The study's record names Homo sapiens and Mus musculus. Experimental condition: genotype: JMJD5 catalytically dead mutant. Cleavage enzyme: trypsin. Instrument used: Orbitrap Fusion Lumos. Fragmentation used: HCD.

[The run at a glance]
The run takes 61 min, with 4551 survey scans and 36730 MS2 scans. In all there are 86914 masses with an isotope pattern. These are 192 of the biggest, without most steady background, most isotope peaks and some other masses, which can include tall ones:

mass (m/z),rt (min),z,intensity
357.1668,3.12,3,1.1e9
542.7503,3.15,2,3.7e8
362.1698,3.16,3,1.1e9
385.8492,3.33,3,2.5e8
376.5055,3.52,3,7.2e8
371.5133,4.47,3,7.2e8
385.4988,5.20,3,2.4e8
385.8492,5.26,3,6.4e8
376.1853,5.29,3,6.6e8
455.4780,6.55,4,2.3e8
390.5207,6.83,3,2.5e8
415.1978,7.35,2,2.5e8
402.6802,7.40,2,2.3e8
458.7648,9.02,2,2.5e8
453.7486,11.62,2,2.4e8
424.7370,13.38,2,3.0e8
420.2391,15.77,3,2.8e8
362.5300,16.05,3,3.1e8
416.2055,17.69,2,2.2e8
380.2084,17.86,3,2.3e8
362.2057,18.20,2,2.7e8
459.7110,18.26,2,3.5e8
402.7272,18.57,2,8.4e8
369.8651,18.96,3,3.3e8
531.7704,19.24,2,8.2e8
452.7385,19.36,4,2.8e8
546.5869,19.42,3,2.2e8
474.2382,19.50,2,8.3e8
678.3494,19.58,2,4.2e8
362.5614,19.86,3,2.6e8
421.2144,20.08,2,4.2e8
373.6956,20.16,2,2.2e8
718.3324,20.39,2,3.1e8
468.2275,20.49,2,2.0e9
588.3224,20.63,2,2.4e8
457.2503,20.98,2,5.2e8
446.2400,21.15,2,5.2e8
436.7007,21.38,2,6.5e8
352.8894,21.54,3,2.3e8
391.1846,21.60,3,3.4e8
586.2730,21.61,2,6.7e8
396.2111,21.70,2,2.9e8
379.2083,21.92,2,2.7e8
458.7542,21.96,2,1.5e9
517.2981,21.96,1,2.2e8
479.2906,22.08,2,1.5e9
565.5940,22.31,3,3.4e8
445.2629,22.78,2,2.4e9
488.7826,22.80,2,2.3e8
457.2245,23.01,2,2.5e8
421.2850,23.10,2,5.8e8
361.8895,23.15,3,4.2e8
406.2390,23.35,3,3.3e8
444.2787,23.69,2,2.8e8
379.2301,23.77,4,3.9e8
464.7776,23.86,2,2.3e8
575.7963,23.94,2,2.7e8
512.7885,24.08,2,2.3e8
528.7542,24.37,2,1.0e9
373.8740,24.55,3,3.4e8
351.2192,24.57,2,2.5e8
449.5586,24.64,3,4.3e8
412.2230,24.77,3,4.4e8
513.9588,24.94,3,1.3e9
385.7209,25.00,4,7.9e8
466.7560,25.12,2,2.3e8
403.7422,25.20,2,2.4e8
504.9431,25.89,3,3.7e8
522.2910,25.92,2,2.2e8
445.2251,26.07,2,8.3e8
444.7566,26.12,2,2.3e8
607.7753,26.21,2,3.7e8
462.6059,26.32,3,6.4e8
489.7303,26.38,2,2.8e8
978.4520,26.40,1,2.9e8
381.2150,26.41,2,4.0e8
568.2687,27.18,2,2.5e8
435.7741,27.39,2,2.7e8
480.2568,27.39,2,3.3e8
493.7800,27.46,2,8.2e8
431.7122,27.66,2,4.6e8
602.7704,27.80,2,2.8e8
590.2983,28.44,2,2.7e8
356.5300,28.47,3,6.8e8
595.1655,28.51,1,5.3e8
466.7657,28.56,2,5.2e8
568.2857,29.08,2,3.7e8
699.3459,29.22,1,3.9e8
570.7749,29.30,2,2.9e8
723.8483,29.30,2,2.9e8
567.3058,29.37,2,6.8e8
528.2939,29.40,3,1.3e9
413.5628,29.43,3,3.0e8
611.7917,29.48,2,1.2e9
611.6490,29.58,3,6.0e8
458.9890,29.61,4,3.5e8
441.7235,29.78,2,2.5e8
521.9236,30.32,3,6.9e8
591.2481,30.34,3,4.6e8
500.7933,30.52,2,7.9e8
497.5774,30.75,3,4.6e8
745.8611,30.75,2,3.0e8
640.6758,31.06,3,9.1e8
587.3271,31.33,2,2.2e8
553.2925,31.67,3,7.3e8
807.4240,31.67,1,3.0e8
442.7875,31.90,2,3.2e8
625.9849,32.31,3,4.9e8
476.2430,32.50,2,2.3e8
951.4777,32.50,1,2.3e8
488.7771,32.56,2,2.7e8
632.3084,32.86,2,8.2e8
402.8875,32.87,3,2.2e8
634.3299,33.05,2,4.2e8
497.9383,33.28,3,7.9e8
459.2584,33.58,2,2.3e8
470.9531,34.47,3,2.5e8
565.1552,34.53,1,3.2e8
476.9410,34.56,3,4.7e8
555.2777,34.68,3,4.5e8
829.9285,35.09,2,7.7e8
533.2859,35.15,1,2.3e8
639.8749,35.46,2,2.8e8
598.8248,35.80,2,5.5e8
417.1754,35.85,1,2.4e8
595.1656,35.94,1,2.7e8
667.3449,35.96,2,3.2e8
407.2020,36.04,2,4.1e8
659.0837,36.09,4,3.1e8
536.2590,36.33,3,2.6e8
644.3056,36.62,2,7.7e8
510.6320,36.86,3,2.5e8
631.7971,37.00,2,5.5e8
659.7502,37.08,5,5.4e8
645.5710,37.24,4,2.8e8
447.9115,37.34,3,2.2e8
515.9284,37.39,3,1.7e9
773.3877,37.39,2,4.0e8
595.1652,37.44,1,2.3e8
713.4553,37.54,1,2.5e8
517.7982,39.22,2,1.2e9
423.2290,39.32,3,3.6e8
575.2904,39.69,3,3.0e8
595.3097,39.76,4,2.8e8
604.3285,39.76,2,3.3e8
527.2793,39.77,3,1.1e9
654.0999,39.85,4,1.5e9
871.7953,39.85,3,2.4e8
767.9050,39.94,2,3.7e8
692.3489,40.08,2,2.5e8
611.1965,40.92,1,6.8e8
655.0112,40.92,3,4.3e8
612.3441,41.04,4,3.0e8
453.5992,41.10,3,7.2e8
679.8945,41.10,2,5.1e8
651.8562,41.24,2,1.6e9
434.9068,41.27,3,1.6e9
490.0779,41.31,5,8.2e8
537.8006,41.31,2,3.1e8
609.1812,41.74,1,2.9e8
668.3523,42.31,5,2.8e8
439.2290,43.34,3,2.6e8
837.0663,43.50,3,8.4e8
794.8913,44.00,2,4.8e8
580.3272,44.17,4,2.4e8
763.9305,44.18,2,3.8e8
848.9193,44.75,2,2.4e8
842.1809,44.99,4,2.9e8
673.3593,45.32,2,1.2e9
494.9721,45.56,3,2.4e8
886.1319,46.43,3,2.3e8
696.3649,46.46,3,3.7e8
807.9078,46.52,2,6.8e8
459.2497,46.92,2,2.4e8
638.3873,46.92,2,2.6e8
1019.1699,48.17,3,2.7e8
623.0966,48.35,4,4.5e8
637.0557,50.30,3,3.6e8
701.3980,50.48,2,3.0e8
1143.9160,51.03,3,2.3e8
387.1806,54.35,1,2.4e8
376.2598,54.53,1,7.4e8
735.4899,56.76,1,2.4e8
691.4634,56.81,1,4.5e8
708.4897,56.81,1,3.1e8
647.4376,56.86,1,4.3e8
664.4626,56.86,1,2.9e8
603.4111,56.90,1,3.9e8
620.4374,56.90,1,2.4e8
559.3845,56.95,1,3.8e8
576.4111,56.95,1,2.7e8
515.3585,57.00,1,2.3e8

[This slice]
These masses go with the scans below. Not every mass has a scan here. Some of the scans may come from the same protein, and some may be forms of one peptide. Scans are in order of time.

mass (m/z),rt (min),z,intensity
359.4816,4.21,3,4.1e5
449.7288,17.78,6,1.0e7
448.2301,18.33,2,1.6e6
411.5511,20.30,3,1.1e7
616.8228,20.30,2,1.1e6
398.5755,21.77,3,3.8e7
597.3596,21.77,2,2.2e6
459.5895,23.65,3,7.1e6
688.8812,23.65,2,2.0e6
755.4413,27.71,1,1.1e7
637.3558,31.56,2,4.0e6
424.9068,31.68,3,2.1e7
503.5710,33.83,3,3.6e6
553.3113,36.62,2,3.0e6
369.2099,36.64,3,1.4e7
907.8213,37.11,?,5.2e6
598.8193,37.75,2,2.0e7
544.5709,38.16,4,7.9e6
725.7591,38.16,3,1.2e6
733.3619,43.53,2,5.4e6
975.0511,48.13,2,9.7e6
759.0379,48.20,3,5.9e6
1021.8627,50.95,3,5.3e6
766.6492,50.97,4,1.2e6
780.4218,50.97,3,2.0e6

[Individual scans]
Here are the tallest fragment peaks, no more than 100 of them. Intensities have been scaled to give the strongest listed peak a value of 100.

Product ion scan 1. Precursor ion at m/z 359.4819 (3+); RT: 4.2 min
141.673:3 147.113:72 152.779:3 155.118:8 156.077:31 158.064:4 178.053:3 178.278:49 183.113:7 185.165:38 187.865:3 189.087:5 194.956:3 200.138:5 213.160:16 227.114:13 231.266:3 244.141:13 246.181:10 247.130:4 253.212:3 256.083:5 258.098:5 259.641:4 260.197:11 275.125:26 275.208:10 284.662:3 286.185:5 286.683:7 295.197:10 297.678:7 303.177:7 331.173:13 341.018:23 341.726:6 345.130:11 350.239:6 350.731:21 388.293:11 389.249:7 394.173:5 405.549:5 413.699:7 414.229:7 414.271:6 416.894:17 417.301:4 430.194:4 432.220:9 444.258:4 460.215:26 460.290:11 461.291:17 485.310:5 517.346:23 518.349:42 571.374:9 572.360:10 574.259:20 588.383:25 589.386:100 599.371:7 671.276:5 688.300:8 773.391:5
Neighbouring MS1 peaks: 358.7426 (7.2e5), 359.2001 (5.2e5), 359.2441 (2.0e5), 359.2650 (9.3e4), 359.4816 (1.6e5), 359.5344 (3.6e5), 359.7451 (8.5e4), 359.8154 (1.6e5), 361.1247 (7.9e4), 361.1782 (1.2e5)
Likeliest peptide: none found

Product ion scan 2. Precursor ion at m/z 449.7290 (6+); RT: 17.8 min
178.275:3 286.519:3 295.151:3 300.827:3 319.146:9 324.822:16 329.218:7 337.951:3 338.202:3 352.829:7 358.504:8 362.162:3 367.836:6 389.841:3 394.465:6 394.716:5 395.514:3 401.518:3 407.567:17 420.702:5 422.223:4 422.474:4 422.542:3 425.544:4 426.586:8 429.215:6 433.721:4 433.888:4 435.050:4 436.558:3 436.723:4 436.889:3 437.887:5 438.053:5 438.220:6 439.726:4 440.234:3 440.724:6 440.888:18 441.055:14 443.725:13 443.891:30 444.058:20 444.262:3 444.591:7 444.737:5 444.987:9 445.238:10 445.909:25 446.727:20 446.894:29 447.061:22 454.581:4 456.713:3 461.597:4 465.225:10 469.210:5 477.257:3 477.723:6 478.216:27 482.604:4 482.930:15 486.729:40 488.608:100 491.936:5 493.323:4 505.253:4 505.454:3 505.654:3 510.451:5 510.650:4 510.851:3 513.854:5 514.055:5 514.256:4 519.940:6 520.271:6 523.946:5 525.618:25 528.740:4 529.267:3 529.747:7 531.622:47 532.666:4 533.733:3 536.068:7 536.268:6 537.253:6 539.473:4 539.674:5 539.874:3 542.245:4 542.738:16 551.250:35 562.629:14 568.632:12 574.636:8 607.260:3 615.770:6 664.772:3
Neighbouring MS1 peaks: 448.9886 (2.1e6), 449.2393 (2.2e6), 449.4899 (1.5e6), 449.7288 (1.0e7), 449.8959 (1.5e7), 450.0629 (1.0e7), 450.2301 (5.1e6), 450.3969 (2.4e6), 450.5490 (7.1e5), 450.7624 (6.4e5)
Likeliest peptide: no confident match

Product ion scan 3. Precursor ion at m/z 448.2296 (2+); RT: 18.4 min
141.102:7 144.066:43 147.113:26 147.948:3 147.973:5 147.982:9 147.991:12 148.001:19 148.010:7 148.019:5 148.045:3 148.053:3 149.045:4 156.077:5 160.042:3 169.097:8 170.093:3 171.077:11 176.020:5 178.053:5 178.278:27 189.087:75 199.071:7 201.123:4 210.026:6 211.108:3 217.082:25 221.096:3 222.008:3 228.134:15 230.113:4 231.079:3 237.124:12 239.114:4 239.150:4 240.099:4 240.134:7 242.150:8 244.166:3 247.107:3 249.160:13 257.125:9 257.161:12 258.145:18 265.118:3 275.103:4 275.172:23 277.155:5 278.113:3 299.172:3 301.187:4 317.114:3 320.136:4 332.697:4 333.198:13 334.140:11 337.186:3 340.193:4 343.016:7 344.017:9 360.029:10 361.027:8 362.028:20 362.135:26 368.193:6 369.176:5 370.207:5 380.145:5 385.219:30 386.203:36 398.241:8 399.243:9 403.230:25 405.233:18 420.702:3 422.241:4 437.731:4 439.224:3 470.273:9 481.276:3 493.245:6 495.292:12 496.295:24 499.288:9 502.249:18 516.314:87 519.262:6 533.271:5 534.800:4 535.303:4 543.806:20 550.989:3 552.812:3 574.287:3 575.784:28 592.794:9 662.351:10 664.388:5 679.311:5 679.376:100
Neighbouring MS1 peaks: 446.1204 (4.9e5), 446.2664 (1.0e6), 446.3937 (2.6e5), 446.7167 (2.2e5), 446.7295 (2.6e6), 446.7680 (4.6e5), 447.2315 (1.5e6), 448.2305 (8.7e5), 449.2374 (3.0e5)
Likeliest peptide: DTYLQQK (prob. 0.95)
Protein: Katanin p60 ATPase-containing subunit A1 (KATNA1, O75449)
Peak labels:
y1	147.113
y2	275.172
y3	403.230
y4	516.314
y5	679.376
y5++	340.193
b2	217.082
b3	380.145
y2-H2O	257.161
y2-NH3	258.145
y3-H2O	385.219
y3-NH3	386.203
y4-NH3	499.288
y5-NH3	662.351
b2-H2O	199.071
b3-H2O	362.135
a2	189.087
precursor-H2O++	439.224
internal TY-CO	237.124
internal LQ	242.150
internal TY-H2O	247.107
internal YL-CO	249.160
internal QQ	257.125
internal TY	265.118
internal YL	277.155
internal LQQ	370.207
internal YLQQ	533.271

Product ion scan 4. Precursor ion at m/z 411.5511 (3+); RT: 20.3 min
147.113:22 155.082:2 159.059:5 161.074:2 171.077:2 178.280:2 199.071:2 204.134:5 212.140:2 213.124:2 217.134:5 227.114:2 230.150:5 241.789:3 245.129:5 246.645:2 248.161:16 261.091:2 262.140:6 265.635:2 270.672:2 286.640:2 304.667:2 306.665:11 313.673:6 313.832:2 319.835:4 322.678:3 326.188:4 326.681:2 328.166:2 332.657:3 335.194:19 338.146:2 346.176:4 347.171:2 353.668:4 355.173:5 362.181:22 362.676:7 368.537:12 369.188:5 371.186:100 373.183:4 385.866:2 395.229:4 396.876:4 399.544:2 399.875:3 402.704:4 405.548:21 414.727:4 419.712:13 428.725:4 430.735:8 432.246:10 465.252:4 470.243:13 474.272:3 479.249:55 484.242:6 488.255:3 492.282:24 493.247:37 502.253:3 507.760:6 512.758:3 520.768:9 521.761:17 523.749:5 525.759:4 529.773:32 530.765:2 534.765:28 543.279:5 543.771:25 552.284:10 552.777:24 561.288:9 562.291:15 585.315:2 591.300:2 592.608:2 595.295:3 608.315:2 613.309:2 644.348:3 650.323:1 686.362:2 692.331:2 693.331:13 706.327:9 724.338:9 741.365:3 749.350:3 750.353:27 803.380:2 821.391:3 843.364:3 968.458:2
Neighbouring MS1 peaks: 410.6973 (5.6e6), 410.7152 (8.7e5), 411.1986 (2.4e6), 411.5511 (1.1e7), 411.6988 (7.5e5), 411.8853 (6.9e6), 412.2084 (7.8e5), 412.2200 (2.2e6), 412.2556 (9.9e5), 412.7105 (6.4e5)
Likeliest peptide: ESRPRDPFTK (prob. 0.99)
Protein: DNA annealing helicase and endonuclease ZRANB3 (ZRANB3, Q5FWF4)
Peak labels:
y1	147.113
y2	248.161
y3	395.229
y4	492.282
y4++	246.645
y7++	430.735
y9+++	368.537
b3	373.183
b5++	313.673
b6	741.365
b6++	371.186
b7++	419.712
b8++	493.247
b9++	543.771
y2-H2O	230.150
y4-H2O	474.272
b2-H2O	199.071
b3-H2O	355.173
b5-H2O++	304.667
b6-NH3	724.338
b6-H2O++	362.181
b6-NH3++	362.676
b7-NH3	821.391
b8-NH3	968.458
b8-H2O++	484.242
b9-H2O++	534.765
precursor-H2O+++	405.548
internal PF-CO	217.134
internal PF	245.129
internal PFT-H2O	328.166
internal PFT	346.176
internal PRD	369.188
internal PRDPF	613.309
Likely also present: AGMEGLDK, 2+, precursor 410.70. Ions: y2 262.140, y4 432.246, y5 561.288, y6 692.331, y7 749.350

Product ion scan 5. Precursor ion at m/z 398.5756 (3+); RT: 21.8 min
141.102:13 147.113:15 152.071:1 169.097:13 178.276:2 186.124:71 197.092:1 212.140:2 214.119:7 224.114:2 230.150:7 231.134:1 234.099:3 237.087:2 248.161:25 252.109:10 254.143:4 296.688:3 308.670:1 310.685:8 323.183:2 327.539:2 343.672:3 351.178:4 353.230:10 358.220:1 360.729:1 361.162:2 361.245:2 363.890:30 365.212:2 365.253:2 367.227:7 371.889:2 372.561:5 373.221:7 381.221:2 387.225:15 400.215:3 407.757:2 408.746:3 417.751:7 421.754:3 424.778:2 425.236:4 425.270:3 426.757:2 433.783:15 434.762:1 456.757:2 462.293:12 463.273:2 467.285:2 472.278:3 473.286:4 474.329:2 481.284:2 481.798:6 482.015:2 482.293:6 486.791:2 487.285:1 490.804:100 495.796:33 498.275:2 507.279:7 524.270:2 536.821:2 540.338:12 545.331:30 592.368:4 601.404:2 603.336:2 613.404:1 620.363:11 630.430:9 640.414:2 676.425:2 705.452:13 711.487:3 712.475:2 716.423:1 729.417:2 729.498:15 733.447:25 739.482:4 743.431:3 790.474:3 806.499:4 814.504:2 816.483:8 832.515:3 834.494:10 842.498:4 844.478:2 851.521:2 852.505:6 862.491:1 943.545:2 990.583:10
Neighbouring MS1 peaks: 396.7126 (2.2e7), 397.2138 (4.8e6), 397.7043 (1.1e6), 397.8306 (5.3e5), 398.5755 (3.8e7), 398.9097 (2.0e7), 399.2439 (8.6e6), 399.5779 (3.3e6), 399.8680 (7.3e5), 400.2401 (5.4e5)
Likeliest peptide: NVGGHVRLITK (prob. 0.99)
Protein: DNA annealing helicase and endonuclease ZRANB3 (ZRANB3, Q5FWF4)
Peak labels:
y1	147.113
y2	248.161
y3	361.245
y4	474.329
y5	630.430
y6	729.498
y6++	365.253
y7++	433.783
y8++	462.293
y9++	490.804
y9+++	327.539
y10++	540.338
b2	214.119
y2-H2O	230.150
y2-NH3	231.134
y5-NH3	613.404
y6-H2O	711.487
y6-NH3	712.475
y7-H2O++	424.778
y7-NH3++	425.270
y9-H2O++	481.798
y9-NH3++	482.293
b2-NH3	197.092
a2	186.124
internal GGH	252.109
internal VGGH	351.178

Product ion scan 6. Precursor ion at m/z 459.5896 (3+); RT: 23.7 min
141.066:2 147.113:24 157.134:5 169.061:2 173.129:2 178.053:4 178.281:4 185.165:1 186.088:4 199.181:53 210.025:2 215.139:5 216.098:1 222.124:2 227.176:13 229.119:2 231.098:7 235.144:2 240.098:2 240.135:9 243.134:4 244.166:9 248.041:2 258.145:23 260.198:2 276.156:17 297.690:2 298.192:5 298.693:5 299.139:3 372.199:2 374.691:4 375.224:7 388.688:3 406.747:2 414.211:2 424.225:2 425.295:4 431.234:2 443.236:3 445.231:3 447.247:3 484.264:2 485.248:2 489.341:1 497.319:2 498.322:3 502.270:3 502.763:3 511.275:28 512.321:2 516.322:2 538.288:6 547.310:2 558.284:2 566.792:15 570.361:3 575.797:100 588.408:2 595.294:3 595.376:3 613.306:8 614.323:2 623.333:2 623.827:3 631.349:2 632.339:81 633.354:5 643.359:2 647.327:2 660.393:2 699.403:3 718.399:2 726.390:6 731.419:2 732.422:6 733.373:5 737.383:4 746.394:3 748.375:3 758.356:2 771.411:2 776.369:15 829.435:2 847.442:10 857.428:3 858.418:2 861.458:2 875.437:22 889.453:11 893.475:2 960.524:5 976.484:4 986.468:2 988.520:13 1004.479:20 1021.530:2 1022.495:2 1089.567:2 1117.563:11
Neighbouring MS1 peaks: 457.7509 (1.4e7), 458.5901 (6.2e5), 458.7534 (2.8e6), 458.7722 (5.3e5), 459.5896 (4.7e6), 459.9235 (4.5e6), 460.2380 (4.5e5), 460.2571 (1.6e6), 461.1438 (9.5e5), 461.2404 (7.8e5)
Likeliest peptide: LLEQRAQYVEK (prob. 0.99)
Protein: RNA polymerase-associated protein CTR9 homolog (CTR9, Q6PD62)
Peak labels:
y1	147.113
y2	276.156
y3	375.224
y4	538.288
y6	737.383
y7++	447.247
y8++	511.275
y9++	575.797
y10++	632.339
b2	227.176
y2-H2O	258.145
y8-H2O++	502.270
y8-NH3++	502.763
y9-H2O++	566.792
y10-H2O++	623.333
y10-NH3++	623.827
a2	199.181
internal LE-CO	215.139
internal VE	229.119
internal LE	243.134
internal EQR	414.211
internal QRAQ	484.264
internal EQRA	485.248

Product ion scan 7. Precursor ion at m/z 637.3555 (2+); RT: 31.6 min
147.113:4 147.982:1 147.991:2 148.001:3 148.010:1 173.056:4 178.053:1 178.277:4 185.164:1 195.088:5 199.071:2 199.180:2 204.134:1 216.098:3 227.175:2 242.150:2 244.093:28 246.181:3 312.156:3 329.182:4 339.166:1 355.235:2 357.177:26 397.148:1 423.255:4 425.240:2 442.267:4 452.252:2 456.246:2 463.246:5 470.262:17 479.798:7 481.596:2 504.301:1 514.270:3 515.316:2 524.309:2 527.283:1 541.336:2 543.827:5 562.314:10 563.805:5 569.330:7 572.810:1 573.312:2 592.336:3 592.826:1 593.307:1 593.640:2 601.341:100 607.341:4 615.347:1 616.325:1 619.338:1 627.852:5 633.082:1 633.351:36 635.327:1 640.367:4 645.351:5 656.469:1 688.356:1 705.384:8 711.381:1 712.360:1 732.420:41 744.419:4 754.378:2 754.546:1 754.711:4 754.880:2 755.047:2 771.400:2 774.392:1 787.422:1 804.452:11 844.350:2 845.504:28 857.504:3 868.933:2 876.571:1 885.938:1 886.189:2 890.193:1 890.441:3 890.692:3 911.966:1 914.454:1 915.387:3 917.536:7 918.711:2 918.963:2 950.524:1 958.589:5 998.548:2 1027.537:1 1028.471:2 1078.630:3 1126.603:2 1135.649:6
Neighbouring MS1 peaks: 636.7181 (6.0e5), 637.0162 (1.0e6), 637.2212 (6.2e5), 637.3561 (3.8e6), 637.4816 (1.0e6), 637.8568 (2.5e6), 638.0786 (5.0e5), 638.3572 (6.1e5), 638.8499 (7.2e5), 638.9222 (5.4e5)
Likeliest peptide: HGSDITRFLVK via the M+1 peak (prob. 0.30); else another sequence or form (prob. 0.70)
Protein: DNA annealing helicase and endonuclease ZRANB3 (ZRANB3, Q5FWF4), if the peptide is right
Peak labels:
y1	147.113
y2	246.181
y7	876.571
y9	1078.630
y10	1135.649
b2	195.088
b4	397.148
b8	914.454
b9	1027.537
b9++	514.270
b10	1126.603
b10++	563.805
precursor-H2O++	627.852

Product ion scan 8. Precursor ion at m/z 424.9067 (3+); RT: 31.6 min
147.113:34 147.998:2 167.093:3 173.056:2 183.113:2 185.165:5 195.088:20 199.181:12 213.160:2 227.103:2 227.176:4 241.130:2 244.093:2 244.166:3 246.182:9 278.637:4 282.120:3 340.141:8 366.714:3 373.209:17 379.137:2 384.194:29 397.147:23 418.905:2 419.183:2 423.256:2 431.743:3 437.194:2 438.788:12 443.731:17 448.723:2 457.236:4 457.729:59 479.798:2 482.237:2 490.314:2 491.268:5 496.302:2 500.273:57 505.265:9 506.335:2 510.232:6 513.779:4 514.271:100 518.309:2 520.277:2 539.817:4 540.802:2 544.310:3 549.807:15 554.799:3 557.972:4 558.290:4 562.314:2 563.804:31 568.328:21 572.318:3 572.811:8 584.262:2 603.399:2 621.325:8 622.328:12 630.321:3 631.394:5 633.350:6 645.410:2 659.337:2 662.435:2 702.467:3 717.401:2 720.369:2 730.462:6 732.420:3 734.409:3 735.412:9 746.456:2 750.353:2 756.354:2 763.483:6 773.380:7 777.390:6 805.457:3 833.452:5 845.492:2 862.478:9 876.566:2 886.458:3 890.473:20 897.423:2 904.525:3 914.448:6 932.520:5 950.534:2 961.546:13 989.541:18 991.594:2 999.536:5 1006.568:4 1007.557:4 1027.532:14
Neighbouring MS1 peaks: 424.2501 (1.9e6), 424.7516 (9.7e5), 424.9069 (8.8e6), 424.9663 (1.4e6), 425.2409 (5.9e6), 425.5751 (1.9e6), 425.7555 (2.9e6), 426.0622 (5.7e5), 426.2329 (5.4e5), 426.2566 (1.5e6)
Likeliest peptide: HGSDITRFLVK (prob. 0.99)
Protein: DNA annealing helicase and endonuclease ZRANB3 (ZRANB3, Q5FWF4)
Peak labels:
y1	147.113
y2	246.182
y4	506.335
y5	662.435
y6	763.483
y7	876.566
y7++	438.788
y8	991.594
y8++	496.302
y9++	539.817
y10++	568.328
b2	195.088
b3	282.120
b4	397.147
b5	510.232
b7++	384.194
b8	914.448
b8++	457.729
b9	1027.532
b9++	514.271
b10++	563.804
y5-NH3	645.410
y6-NH3	746.456
b4-H2O	379.137
b7-NH3	750.353
b8-NH3	897.423
b8-H2O++	448.723
b9-H2O++	505.265
b10-H2O++	554.799
a2	167.093
a5	482.237
a8	886.458
a9	999.536
precursor-H2O+++	418.905
internal LV-CO	185.165
internal LV	213.160
internal ITRF	518.309

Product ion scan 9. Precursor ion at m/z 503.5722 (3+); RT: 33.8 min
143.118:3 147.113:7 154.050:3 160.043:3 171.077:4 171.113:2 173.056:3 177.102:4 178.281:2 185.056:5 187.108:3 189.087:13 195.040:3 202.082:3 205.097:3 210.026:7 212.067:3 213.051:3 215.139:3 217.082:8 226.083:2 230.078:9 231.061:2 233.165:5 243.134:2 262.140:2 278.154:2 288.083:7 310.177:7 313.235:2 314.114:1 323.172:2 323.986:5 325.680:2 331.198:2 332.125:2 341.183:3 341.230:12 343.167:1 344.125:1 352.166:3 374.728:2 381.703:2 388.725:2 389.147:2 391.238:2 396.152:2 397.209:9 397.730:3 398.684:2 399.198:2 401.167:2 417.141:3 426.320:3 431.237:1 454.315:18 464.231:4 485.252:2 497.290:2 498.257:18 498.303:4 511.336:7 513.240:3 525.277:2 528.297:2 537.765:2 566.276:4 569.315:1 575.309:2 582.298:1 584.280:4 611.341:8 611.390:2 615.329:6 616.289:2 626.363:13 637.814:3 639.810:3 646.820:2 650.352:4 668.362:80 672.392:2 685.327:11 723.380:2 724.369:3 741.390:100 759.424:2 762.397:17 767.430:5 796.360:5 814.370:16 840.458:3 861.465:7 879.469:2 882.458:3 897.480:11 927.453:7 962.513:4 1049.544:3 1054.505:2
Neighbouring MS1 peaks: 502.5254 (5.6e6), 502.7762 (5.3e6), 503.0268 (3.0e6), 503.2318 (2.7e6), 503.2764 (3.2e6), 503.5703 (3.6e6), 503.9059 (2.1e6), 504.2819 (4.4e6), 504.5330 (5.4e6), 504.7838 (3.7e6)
Likeliest peptide: SEENSTVFSHLMK (prob. 0.90)
Protein: Endonuclease 8-like 3 (NEIL3, Q8TAT5)
Peak labels:
y1	147.113
y2	278.154
y3	391.238
y4	528.297
y5	615.329
y6	762.397
y6++	381.703
y7	861.465
y7++	431.237
y8	962.513
y9	1049.544
y9++	525.277
y10++	582.298
y11++	646.820
b2	217.082
b11++	616.289
y11-H2O++	637.814
a2	189.087
Likely also present: RALIGDDVGLTSYK, 3+, precursor 503.28. Ions: y2 310.177, b3 341.230, y3 397.209, b4 454.315, y4 498.257, b5 511.336, y5 611.341, b6 626.363, y6 668.362, b7 741.390, y7 767.430, b8 840.458, y8 882.458, b9 897.480, y10 1054.505

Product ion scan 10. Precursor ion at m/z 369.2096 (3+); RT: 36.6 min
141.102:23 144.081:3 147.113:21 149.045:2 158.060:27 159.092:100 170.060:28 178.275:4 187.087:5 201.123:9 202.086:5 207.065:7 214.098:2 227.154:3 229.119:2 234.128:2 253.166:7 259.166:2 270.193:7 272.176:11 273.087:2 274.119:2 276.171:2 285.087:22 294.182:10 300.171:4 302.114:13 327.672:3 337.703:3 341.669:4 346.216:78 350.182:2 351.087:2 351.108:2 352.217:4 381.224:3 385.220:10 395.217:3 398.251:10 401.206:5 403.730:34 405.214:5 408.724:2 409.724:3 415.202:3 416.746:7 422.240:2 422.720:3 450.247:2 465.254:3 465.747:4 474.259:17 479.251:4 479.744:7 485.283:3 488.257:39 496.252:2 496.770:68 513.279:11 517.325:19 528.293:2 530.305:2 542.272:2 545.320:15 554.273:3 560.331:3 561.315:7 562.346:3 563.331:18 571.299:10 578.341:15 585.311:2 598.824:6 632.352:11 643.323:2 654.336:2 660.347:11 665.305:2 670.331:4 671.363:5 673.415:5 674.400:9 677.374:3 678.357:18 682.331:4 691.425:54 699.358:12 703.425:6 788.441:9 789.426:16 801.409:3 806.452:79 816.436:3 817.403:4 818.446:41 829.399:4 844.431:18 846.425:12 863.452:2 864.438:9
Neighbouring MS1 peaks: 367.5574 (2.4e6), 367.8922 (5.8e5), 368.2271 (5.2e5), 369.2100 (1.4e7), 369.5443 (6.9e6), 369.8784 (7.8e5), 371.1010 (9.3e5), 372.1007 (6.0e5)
Likeliest peptide: IWDLRQFK (prob. 0.99)
Protein: Glutamate-rich WD repeat-containing protein 1 (GRWD1, Q9BQ67)
Peak labels:
y1	147.113
y2	294.182
y3	422.240
y4	578.341
y5	691.425
y5++	346.216
y6	806.452
y6++	403.730
y7++	496.770
b2	300.171
b3	415.202
y2-H2O	276.171
y3-NH3	405.214
y4-H2O	560.331
y4-NH3	561.315
y5-NH3	674.400
y5-NH3++	337.703
y6-H2O	788.441
y6-NH3	789.426
y6-NH3++	395.217
y7-NH3++	488.257
a2	272.176
internal DL-CO	201.123
internal DL	229.119
internal LR	270.193
internal WD-CO	274.119
internal WD	302.114
internal DLR	385.220
internal LRQ	398.251
internal DLRQ	513.279
internal LRQF	545.320
internal WDLR	571.299
imm W	159.092

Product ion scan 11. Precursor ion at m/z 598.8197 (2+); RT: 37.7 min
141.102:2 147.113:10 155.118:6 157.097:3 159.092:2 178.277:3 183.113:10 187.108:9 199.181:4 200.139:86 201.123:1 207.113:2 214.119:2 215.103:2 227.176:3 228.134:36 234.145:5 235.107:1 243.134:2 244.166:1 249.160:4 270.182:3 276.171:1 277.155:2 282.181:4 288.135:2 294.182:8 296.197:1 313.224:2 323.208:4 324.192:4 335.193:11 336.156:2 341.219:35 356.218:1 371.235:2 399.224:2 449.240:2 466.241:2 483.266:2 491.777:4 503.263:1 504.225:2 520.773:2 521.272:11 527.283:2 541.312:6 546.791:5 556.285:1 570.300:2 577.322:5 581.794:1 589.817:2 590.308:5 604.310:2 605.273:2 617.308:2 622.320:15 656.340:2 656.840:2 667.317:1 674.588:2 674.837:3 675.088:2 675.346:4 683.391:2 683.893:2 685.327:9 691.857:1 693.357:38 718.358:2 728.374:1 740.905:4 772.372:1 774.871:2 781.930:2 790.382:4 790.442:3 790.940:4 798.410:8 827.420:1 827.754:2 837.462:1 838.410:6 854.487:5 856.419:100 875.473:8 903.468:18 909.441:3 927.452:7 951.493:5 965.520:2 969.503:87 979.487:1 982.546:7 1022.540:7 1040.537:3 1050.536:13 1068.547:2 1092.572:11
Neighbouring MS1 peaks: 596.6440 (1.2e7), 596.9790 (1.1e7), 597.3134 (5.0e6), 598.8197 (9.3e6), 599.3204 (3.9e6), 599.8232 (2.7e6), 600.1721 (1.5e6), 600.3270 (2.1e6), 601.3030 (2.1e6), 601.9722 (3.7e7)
Likeliest peptide: NLLYATWTSK (prob. 0.99)
Protein: DNA annealing helicase and endonuclease ZRANB3 (ZRANB3, Q5FWF4)
Peak labels:
y1	147.113
y2	234.145
y3	335.193
y4	521.272
y5	622.320
y6	693.357
y7	856.419
y8	969.503
b2	228.134
b3	341.219
b9	1050.536
y4-H2O	503.263
y5-H2O	604.310
y6-H2O	675.346
y7-H2O	838.410
y8-H2O	951.493
b3-H2O	323.208
b3-NH3	324.192
a2	200.139
a3	313.224
precursor-H2O++	589.817
precursor-NH3++	590.308
internal LL-CO	199.181
internal YA-CO	207.113
internal LL	227.176
internal YA	235.107
internal LY-CO	249.160
internal LY	277.155
internal TW	288.135
internal YAT	336.156
internal LYAT	449.240
imm W	159.092

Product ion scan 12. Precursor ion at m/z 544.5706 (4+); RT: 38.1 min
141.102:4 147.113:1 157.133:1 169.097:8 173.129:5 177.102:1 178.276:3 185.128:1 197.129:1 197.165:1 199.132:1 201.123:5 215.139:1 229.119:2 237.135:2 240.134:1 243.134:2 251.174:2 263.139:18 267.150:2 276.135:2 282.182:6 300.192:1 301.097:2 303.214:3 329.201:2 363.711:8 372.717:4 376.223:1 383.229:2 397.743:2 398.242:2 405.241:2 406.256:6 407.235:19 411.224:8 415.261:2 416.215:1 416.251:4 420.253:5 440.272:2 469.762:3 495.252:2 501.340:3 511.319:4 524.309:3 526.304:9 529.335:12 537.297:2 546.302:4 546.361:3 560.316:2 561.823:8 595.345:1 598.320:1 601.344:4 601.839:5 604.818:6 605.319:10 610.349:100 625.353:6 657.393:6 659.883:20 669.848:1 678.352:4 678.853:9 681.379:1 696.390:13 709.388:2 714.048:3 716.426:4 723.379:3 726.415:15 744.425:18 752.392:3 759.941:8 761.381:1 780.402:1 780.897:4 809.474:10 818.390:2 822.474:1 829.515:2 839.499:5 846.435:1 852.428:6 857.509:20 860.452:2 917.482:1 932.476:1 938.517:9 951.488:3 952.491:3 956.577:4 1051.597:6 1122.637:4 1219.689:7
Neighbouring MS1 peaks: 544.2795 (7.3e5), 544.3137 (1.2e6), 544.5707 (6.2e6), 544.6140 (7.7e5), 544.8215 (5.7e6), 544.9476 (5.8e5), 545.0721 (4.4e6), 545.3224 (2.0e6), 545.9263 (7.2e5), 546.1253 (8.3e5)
Likeliest peptide: KISSIQSIVPALEIANAHRK (prob. 0.90)
Peak labels:
y1	147.113
y2	303.214
y3	440.272
y5	625.353
y6	696.390
y7	809.474
y7++	405.241
y8	938.517
y8++	469.762
y9	1051.597
y9++	526.304
y10	1122.637
y10++	561.823
y11	1219.689
y11++	610.349
y11+++	407.235
y12++	659.883
y13++	716.426
y14++	759.941
b4	416.251
b5	529.335
b6	657.393
b6++	329.201
b7	744.425
b7++	372.717
b8	857.509
b9	956.577
y11-H2O++	601.344
y11-NH3++	601.839
b4-H2O	398.242
b7-H2O	726.415
b7-H2O++	363.711
b8-H2O	839.499
b8-H2O++	420.253
a5	501.340
a8	829.515
internal PA-CO	141.102
internal AL-CO	157.133
internal PA	169.097
internal IS-CO	173.129
internal AL	185.128
internal VP	197.129
internal IS	201.123
internal LE-CO	215.139
internal LE	243.134
internal PAL	282.182
internal SIV	300.192
internal PALE	411.224
internal SSIQ	416.215
internal PALEI	524.309
internal PALEIA	595.345

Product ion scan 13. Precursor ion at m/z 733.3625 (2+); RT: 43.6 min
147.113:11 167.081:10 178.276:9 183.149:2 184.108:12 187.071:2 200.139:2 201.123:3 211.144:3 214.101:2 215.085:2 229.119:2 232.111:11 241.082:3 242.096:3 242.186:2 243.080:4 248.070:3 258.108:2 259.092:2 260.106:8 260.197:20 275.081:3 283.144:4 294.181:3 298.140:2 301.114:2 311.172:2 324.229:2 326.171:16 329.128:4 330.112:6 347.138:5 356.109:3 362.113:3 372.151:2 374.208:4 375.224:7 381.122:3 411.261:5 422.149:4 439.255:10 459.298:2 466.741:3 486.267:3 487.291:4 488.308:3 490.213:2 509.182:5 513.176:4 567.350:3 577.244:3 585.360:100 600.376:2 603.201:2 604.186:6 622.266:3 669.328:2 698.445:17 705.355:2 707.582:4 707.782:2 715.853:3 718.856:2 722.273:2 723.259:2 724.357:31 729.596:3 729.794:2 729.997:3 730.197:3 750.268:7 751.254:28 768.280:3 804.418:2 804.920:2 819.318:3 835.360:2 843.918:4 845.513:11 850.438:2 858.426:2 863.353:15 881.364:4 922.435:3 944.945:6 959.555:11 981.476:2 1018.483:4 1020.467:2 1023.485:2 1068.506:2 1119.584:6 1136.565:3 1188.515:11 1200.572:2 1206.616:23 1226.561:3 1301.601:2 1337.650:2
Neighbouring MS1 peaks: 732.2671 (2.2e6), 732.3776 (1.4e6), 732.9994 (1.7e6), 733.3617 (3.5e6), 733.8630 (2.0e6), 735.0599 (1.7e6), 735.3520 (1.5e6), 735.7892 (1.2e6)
Likeliest peptide: QMSC[+57.0215]NFIPLDIK (prob. 0.99)
Protein: DNA annealing helicase and endonuclease ZRANB3 (ZRANB3, Q5FWF4)
Peak labels:
y1	147.113
y2	260.197
y3	375.224
y4	488.308
y5	585.360
y6	698.445
y7	845.513
y8	959.555
y9	1119.584
y10	1206.616
y11	1337.650
y11++	669.328
b2	260.106
b3	347.138
b6	768.280
b7	881.364
y2-H2O	242.186
y5-H2O	567.350
b2-H2O	242.096
b2-NH3	243.080
b3-H2O	329.128
b3-NH3	330.112
b5-H2O	603.201
b5-NH3	604.186
b6-H2O	750.268
b6-NH3	751.254
b7-H2O	863.353
b10-H2O	1188.515
b11-H2O	1301.601
a2	232.111
precursor-H2O++	724.357
internal IP-CO	183.149
internal LD-CO	201.123
internal IP	211.144
internal LD	229.119
internal SC[+57.0215]	248.070
internal C[+57.0215]N	275.081
internal IPL	324.229
internal PLD	326.171
internal SC[+57.0215]N	362.113
internal C[+57.0215]NF	422.149
internal IPLD	439.255
internal SC[+57.0215]NF	509.182

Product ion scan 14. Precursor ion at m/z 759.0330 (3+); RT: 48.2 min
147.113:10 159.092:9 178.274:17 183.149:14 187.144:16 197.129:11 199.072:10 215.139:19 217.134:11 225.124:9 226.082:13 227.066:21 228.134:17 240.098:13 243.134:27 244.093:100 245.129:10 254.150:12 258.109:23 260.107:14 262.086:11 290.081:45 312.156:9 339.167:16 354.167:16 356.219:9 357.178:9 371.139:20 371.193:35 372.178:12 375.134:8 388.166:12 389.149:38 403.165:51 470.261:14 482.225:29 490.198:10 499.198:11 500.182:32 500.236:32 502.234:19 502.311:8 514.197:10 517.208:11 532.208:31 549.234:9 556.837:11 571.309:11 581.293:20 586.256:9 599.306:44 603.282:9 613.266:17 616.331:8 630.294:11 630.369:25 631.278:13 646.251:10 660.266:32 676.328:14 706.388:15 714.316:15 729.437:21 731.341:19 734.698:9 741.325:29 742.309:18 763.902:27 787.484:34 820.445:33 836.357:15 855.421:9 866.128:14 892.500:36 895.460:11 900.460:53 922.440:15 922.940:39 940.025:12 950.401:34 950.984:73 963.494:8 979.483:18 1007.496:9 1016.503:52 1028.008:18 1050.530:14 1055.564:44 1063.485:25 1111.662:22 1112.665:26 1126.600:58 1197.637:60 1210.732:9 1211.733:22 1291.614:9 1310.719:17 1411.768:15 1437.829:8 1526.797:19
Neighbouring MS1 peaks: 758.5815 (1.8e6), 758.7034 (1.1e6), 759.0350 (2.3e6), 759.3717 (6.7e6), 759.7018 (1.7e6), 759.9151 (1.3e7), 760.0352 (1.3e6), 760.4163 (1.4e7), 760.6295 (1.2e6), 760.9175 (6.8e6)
Likeliest peptide: DQMTC[+57.0215]LDTLAAYYVQQARK (prob. 0.99)
Protein: RNA polymerase-associated protein CTR9 homolog (CTR9, Q6PD62)
Peak labels:
y1	147.113
y4	502.311
y5	630.369
y6	729.437
y7	892.500
y8	1055.564
y9	1126.600
y10	1197.637
y11	1310.719
y12	1411.768
y12++	706.388
y13	1526.797
y13++	763.902
y14++	820.445
y15++	900.460
y16++	950.984
y17++	1016.503
b2	244.093
b3	375.134
y17-H2O++	1007.496
b2-H2O	226.082
b2-NH3	227.066
internal C[+57.0215]LD	389.149
internal TC[+57.0215]LD	490.198

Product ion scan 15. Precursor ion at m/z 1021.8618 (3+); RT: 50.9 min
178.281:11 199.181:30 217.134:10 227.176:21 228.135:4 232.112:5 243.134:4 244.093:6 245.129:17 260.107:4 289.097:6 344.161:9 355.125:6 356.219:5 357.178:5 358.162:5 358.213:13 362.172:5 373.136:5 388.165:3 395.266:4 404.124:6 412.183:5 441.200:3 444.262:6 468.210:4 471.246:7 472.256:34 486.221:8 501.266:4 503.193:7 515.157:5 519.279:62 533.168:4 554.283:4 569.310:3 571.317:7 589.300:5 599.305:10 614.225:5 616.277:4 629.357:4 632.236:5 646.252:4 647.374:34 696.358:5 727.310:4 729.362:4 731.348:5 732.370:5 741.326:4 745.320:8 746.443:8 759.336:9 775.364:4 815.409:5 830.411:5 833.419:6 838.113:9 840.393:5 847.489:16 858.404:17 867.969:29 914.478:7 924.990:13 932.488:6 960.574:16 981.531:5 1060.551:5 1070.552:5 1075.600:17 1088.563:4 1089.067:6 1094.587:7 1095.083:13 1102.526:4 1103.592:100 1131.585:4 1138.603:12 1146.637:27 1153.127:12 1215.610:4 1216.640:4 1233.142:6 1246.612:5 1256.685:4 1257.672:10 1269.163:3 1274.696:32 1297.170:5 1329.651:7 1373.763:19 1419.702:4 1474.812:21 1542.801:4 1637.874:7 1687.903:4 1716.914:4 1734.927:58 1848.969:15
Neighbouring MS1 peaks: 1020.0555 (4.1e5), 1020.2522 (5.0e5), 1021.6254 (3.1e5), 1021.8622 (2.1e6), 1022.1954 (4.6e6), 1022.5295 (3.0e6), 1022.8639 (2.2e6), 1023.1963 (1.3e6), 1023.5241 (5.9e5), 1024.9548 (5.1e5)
Likeliest peptide: LLEDGAC[+57.0215]VPFLNPYTVQADLTVKPSTSK (prob. 0.99)
Protein: DNA annealing helicase and endonuclease ZRANB3 (ZRANB3, Q5FWF4)
Peak labels:
y5	519.279
y6	647.374
y7	746.443
y8	847.489
y9	960.574
y10	1075.600
y11	1146.637
y12	1274.696
y13	1373.763
y14	1474.812
y15	1637.874
y16	1734.927
y16++	867.969
y17	1848.969
y17++	924.990
y18++	981.531
y20++	1103.592
y21++	1153.127
y22++	1233.142
y24++	1297.170
b2	227.176
b3	356.219
b4	471.246
b6	599.305
b7	759.336
b8	858.404
b10	1102.526
b11	1215.610
b12	1329.651
y5-H2O	501.266
y6-H2O	629.357
y12-H2O	1256.685
y12-NH3	1257.672
y16-H2O	1716.914
y20-H2O++	1094.587
y20-NH3++	1095.083
b7-H2O	741.326
b8-H2O	840.393
a2	199.181
a8	830.411
internal PF-CO	217.134
internal LN	228.135
internal C[+57.0215]V-CO	232.112
internal LE	243.134
internal DGA	244.093
internal PF	245.129
internal C[+57.0215]V	260.107
internal GAC[+57.0215]	289.097
internal PYT-H2O	344.161
internal LED	358.162
internal PFL	358.213
internal PYT	362.172
internal EDGA	373.136
internal GAC[+57.0215]V	388.165
internal DGAC[+57.0215]	404.124
internal PFLN	472.256
internal PFLNP	569.310
internal PYTVQ	589.300
internal PFLNPY	732.370

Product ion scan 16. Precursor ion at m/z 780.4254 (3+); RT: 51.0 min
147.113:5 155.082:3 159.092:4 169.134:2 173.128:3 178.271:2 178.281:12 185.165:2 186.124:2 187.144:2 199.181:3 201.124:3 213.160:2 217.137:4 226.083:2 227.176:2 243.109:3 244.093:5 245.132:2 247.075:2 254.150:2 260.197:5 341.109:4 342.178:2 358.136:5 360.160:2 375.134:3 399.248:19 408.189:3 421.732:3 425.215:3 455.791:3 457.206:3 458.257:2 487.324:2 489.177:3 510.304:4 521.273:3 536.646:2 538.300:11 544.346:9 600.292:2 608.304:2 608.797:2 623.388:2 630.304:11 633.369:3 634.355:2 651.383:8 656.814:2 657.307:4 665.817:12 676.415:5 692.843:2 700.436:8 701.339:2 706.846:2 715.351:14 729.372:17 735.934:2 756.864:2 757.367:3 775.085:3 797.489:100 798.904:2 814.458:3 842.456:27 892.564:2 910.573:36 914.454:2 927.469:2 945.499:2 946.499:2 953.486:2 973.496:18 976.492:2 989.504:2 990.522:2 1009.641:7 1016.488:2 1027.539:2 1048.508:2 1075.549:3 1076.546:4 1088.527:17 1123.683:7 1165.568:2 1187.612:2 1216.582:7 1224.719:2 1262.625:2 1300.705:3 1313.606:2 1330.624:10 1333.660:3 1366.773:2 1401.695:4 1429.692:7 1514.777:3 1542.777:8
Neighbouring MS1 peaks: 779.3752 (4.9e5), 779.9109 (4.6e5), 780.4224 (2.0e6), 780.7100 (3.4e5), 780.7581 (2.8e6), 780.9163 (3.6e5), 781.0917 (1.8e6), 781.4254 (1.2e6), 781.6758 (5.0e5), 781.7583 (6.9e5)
Likeliest peptide: GRMLGDVLMDQNVLPGVGNIIK (prob. 0.99)
Protein: Endonuclease 8-like 3 (NEIL3, Q8TAT5)
Peak labels:
y1	147.113
y2	260.197
y3++	187.144
y4	487.324
y5	544.346
y7	700.436
y8	797.489
y8++	399.248
y9	910.573
y9++	455.791
y10	1009.641
y11	1123.683
y13	1366.773
b4	458.257
b6	630.304
b7	729.372
b8	842.456
b8++	421.732
b9	973.496
b10	1088.527
b11	1216.582
b11++	608.797
b12	1330.624
b12++	665.817
b13	1429.692
b13++	715.351
b14	1542.777
b12-NH3	1313.606
b12-H2O++	656.814
b12-NH3++	657.307
a8	814.458
a9	945.499
a13	1401.695
a14	1514.777
internal PG	155.082
internal VL-CO	185.165
internal II-CO	199.181
internal VL	213.160
internal ML-CO	217.137
internal II	227.176
internal QN	243.109
internal DQ	244.093
internal ML	245.132
internal MD	247.075
internal PGV	254.150
internal QNV	342.178
internal DQN	358.136
internal LMD	360.160
internal MDQ	375.134
internal PGVGN	425.215
internal DQNV	457.206
internal MDQN	489.177
internal PGVGNI	538.300
a9 M+1	946.499

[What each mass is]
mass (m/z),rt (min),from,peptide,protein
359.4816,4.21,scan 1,not assigned,-
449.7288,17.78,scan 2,not assigned,-
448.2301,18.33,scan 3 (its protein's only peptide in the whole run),DTYLQQK,KATNA1 (rests on one peptide)
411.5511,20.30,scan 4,ESRPRDPFTK,ZRANB3
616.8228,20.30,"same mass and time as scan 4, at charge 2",ESRPRDPFTK,ZRANB3
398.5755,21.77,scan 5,NVGGHVRLITK,ZRANB3
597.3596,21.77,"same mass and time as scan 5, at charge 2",NVGGHVRLITK,ZRANB3
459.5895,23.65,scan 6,LLEQRAQYVEK,CTR9
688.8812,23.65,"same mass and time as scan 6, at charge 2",LLEQRAQYVEK,CTR9
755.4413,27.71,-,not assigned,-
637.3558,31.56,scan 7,HGSDITRFLVK via the M+1 peak (only a guess),"ZRANB3, if the peptide is right"
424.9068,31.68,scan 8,HGSDITRFLVK,ZRANB3
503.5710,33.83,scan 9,SEENSTVFSHLMK,NEIL3
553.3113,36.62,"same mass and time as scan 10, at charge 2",IWDLRQFK,GRWD1
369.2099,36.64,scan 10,IWDLRQFK,GRWD1
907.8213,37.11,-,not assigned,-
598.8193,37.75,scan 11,NLLYATWTSK,ZRANB3
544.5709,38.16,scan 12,KISSIQSIVPALEIANAHRK,-
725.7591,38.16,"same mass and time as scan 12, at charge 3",KISSIQSIVPALEIANAHRK,-
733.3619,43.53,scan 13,QMSC[+57.0215]NFIPLDIK,ZRANB3
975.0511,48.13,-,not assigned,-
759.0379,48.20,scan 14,DQMTC[+57.0215]LDTLAAYYVQQARK,CTR9
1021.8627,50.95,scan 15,LLEDGAC[+57.0215]VPFLNPYTVQADLTVKPSTSK,ZRANB3
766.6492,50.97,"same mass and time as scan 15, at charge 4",LLEDGAC[+57.0215]VPFLNPYTVQADLTVKPSTSK,ZRANB3
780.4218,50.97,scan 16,GRMLGDVLMDQNVLPGVGNIIK,NEIL3

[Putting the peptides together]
- Scans 4, 5, 8, 11, 13 and 15: 6 peptides of DNA annealing helicase and endonuclease ZRANB3 (ZRANB3, Q5FWF4). These scans cover residues 754-765, 849-869, 871-898, 989-998 and 1068-1078 of its 1079 residues. Scan 7 may belong here too.
- Scans 6 and 14: 2 peptides of RNA polymerase-associated protein CTR9 homolog (CTR9, Q6PD62). These scans cover residues 81-99 and 874-884 of its 1173 residues.
- Scans 9 and 16: 2 peptides of Endonuclease 8-like 3 (NEIL3, Q8TAT5). These scans cover residues 174-195 and 352-364 of its 605 residues.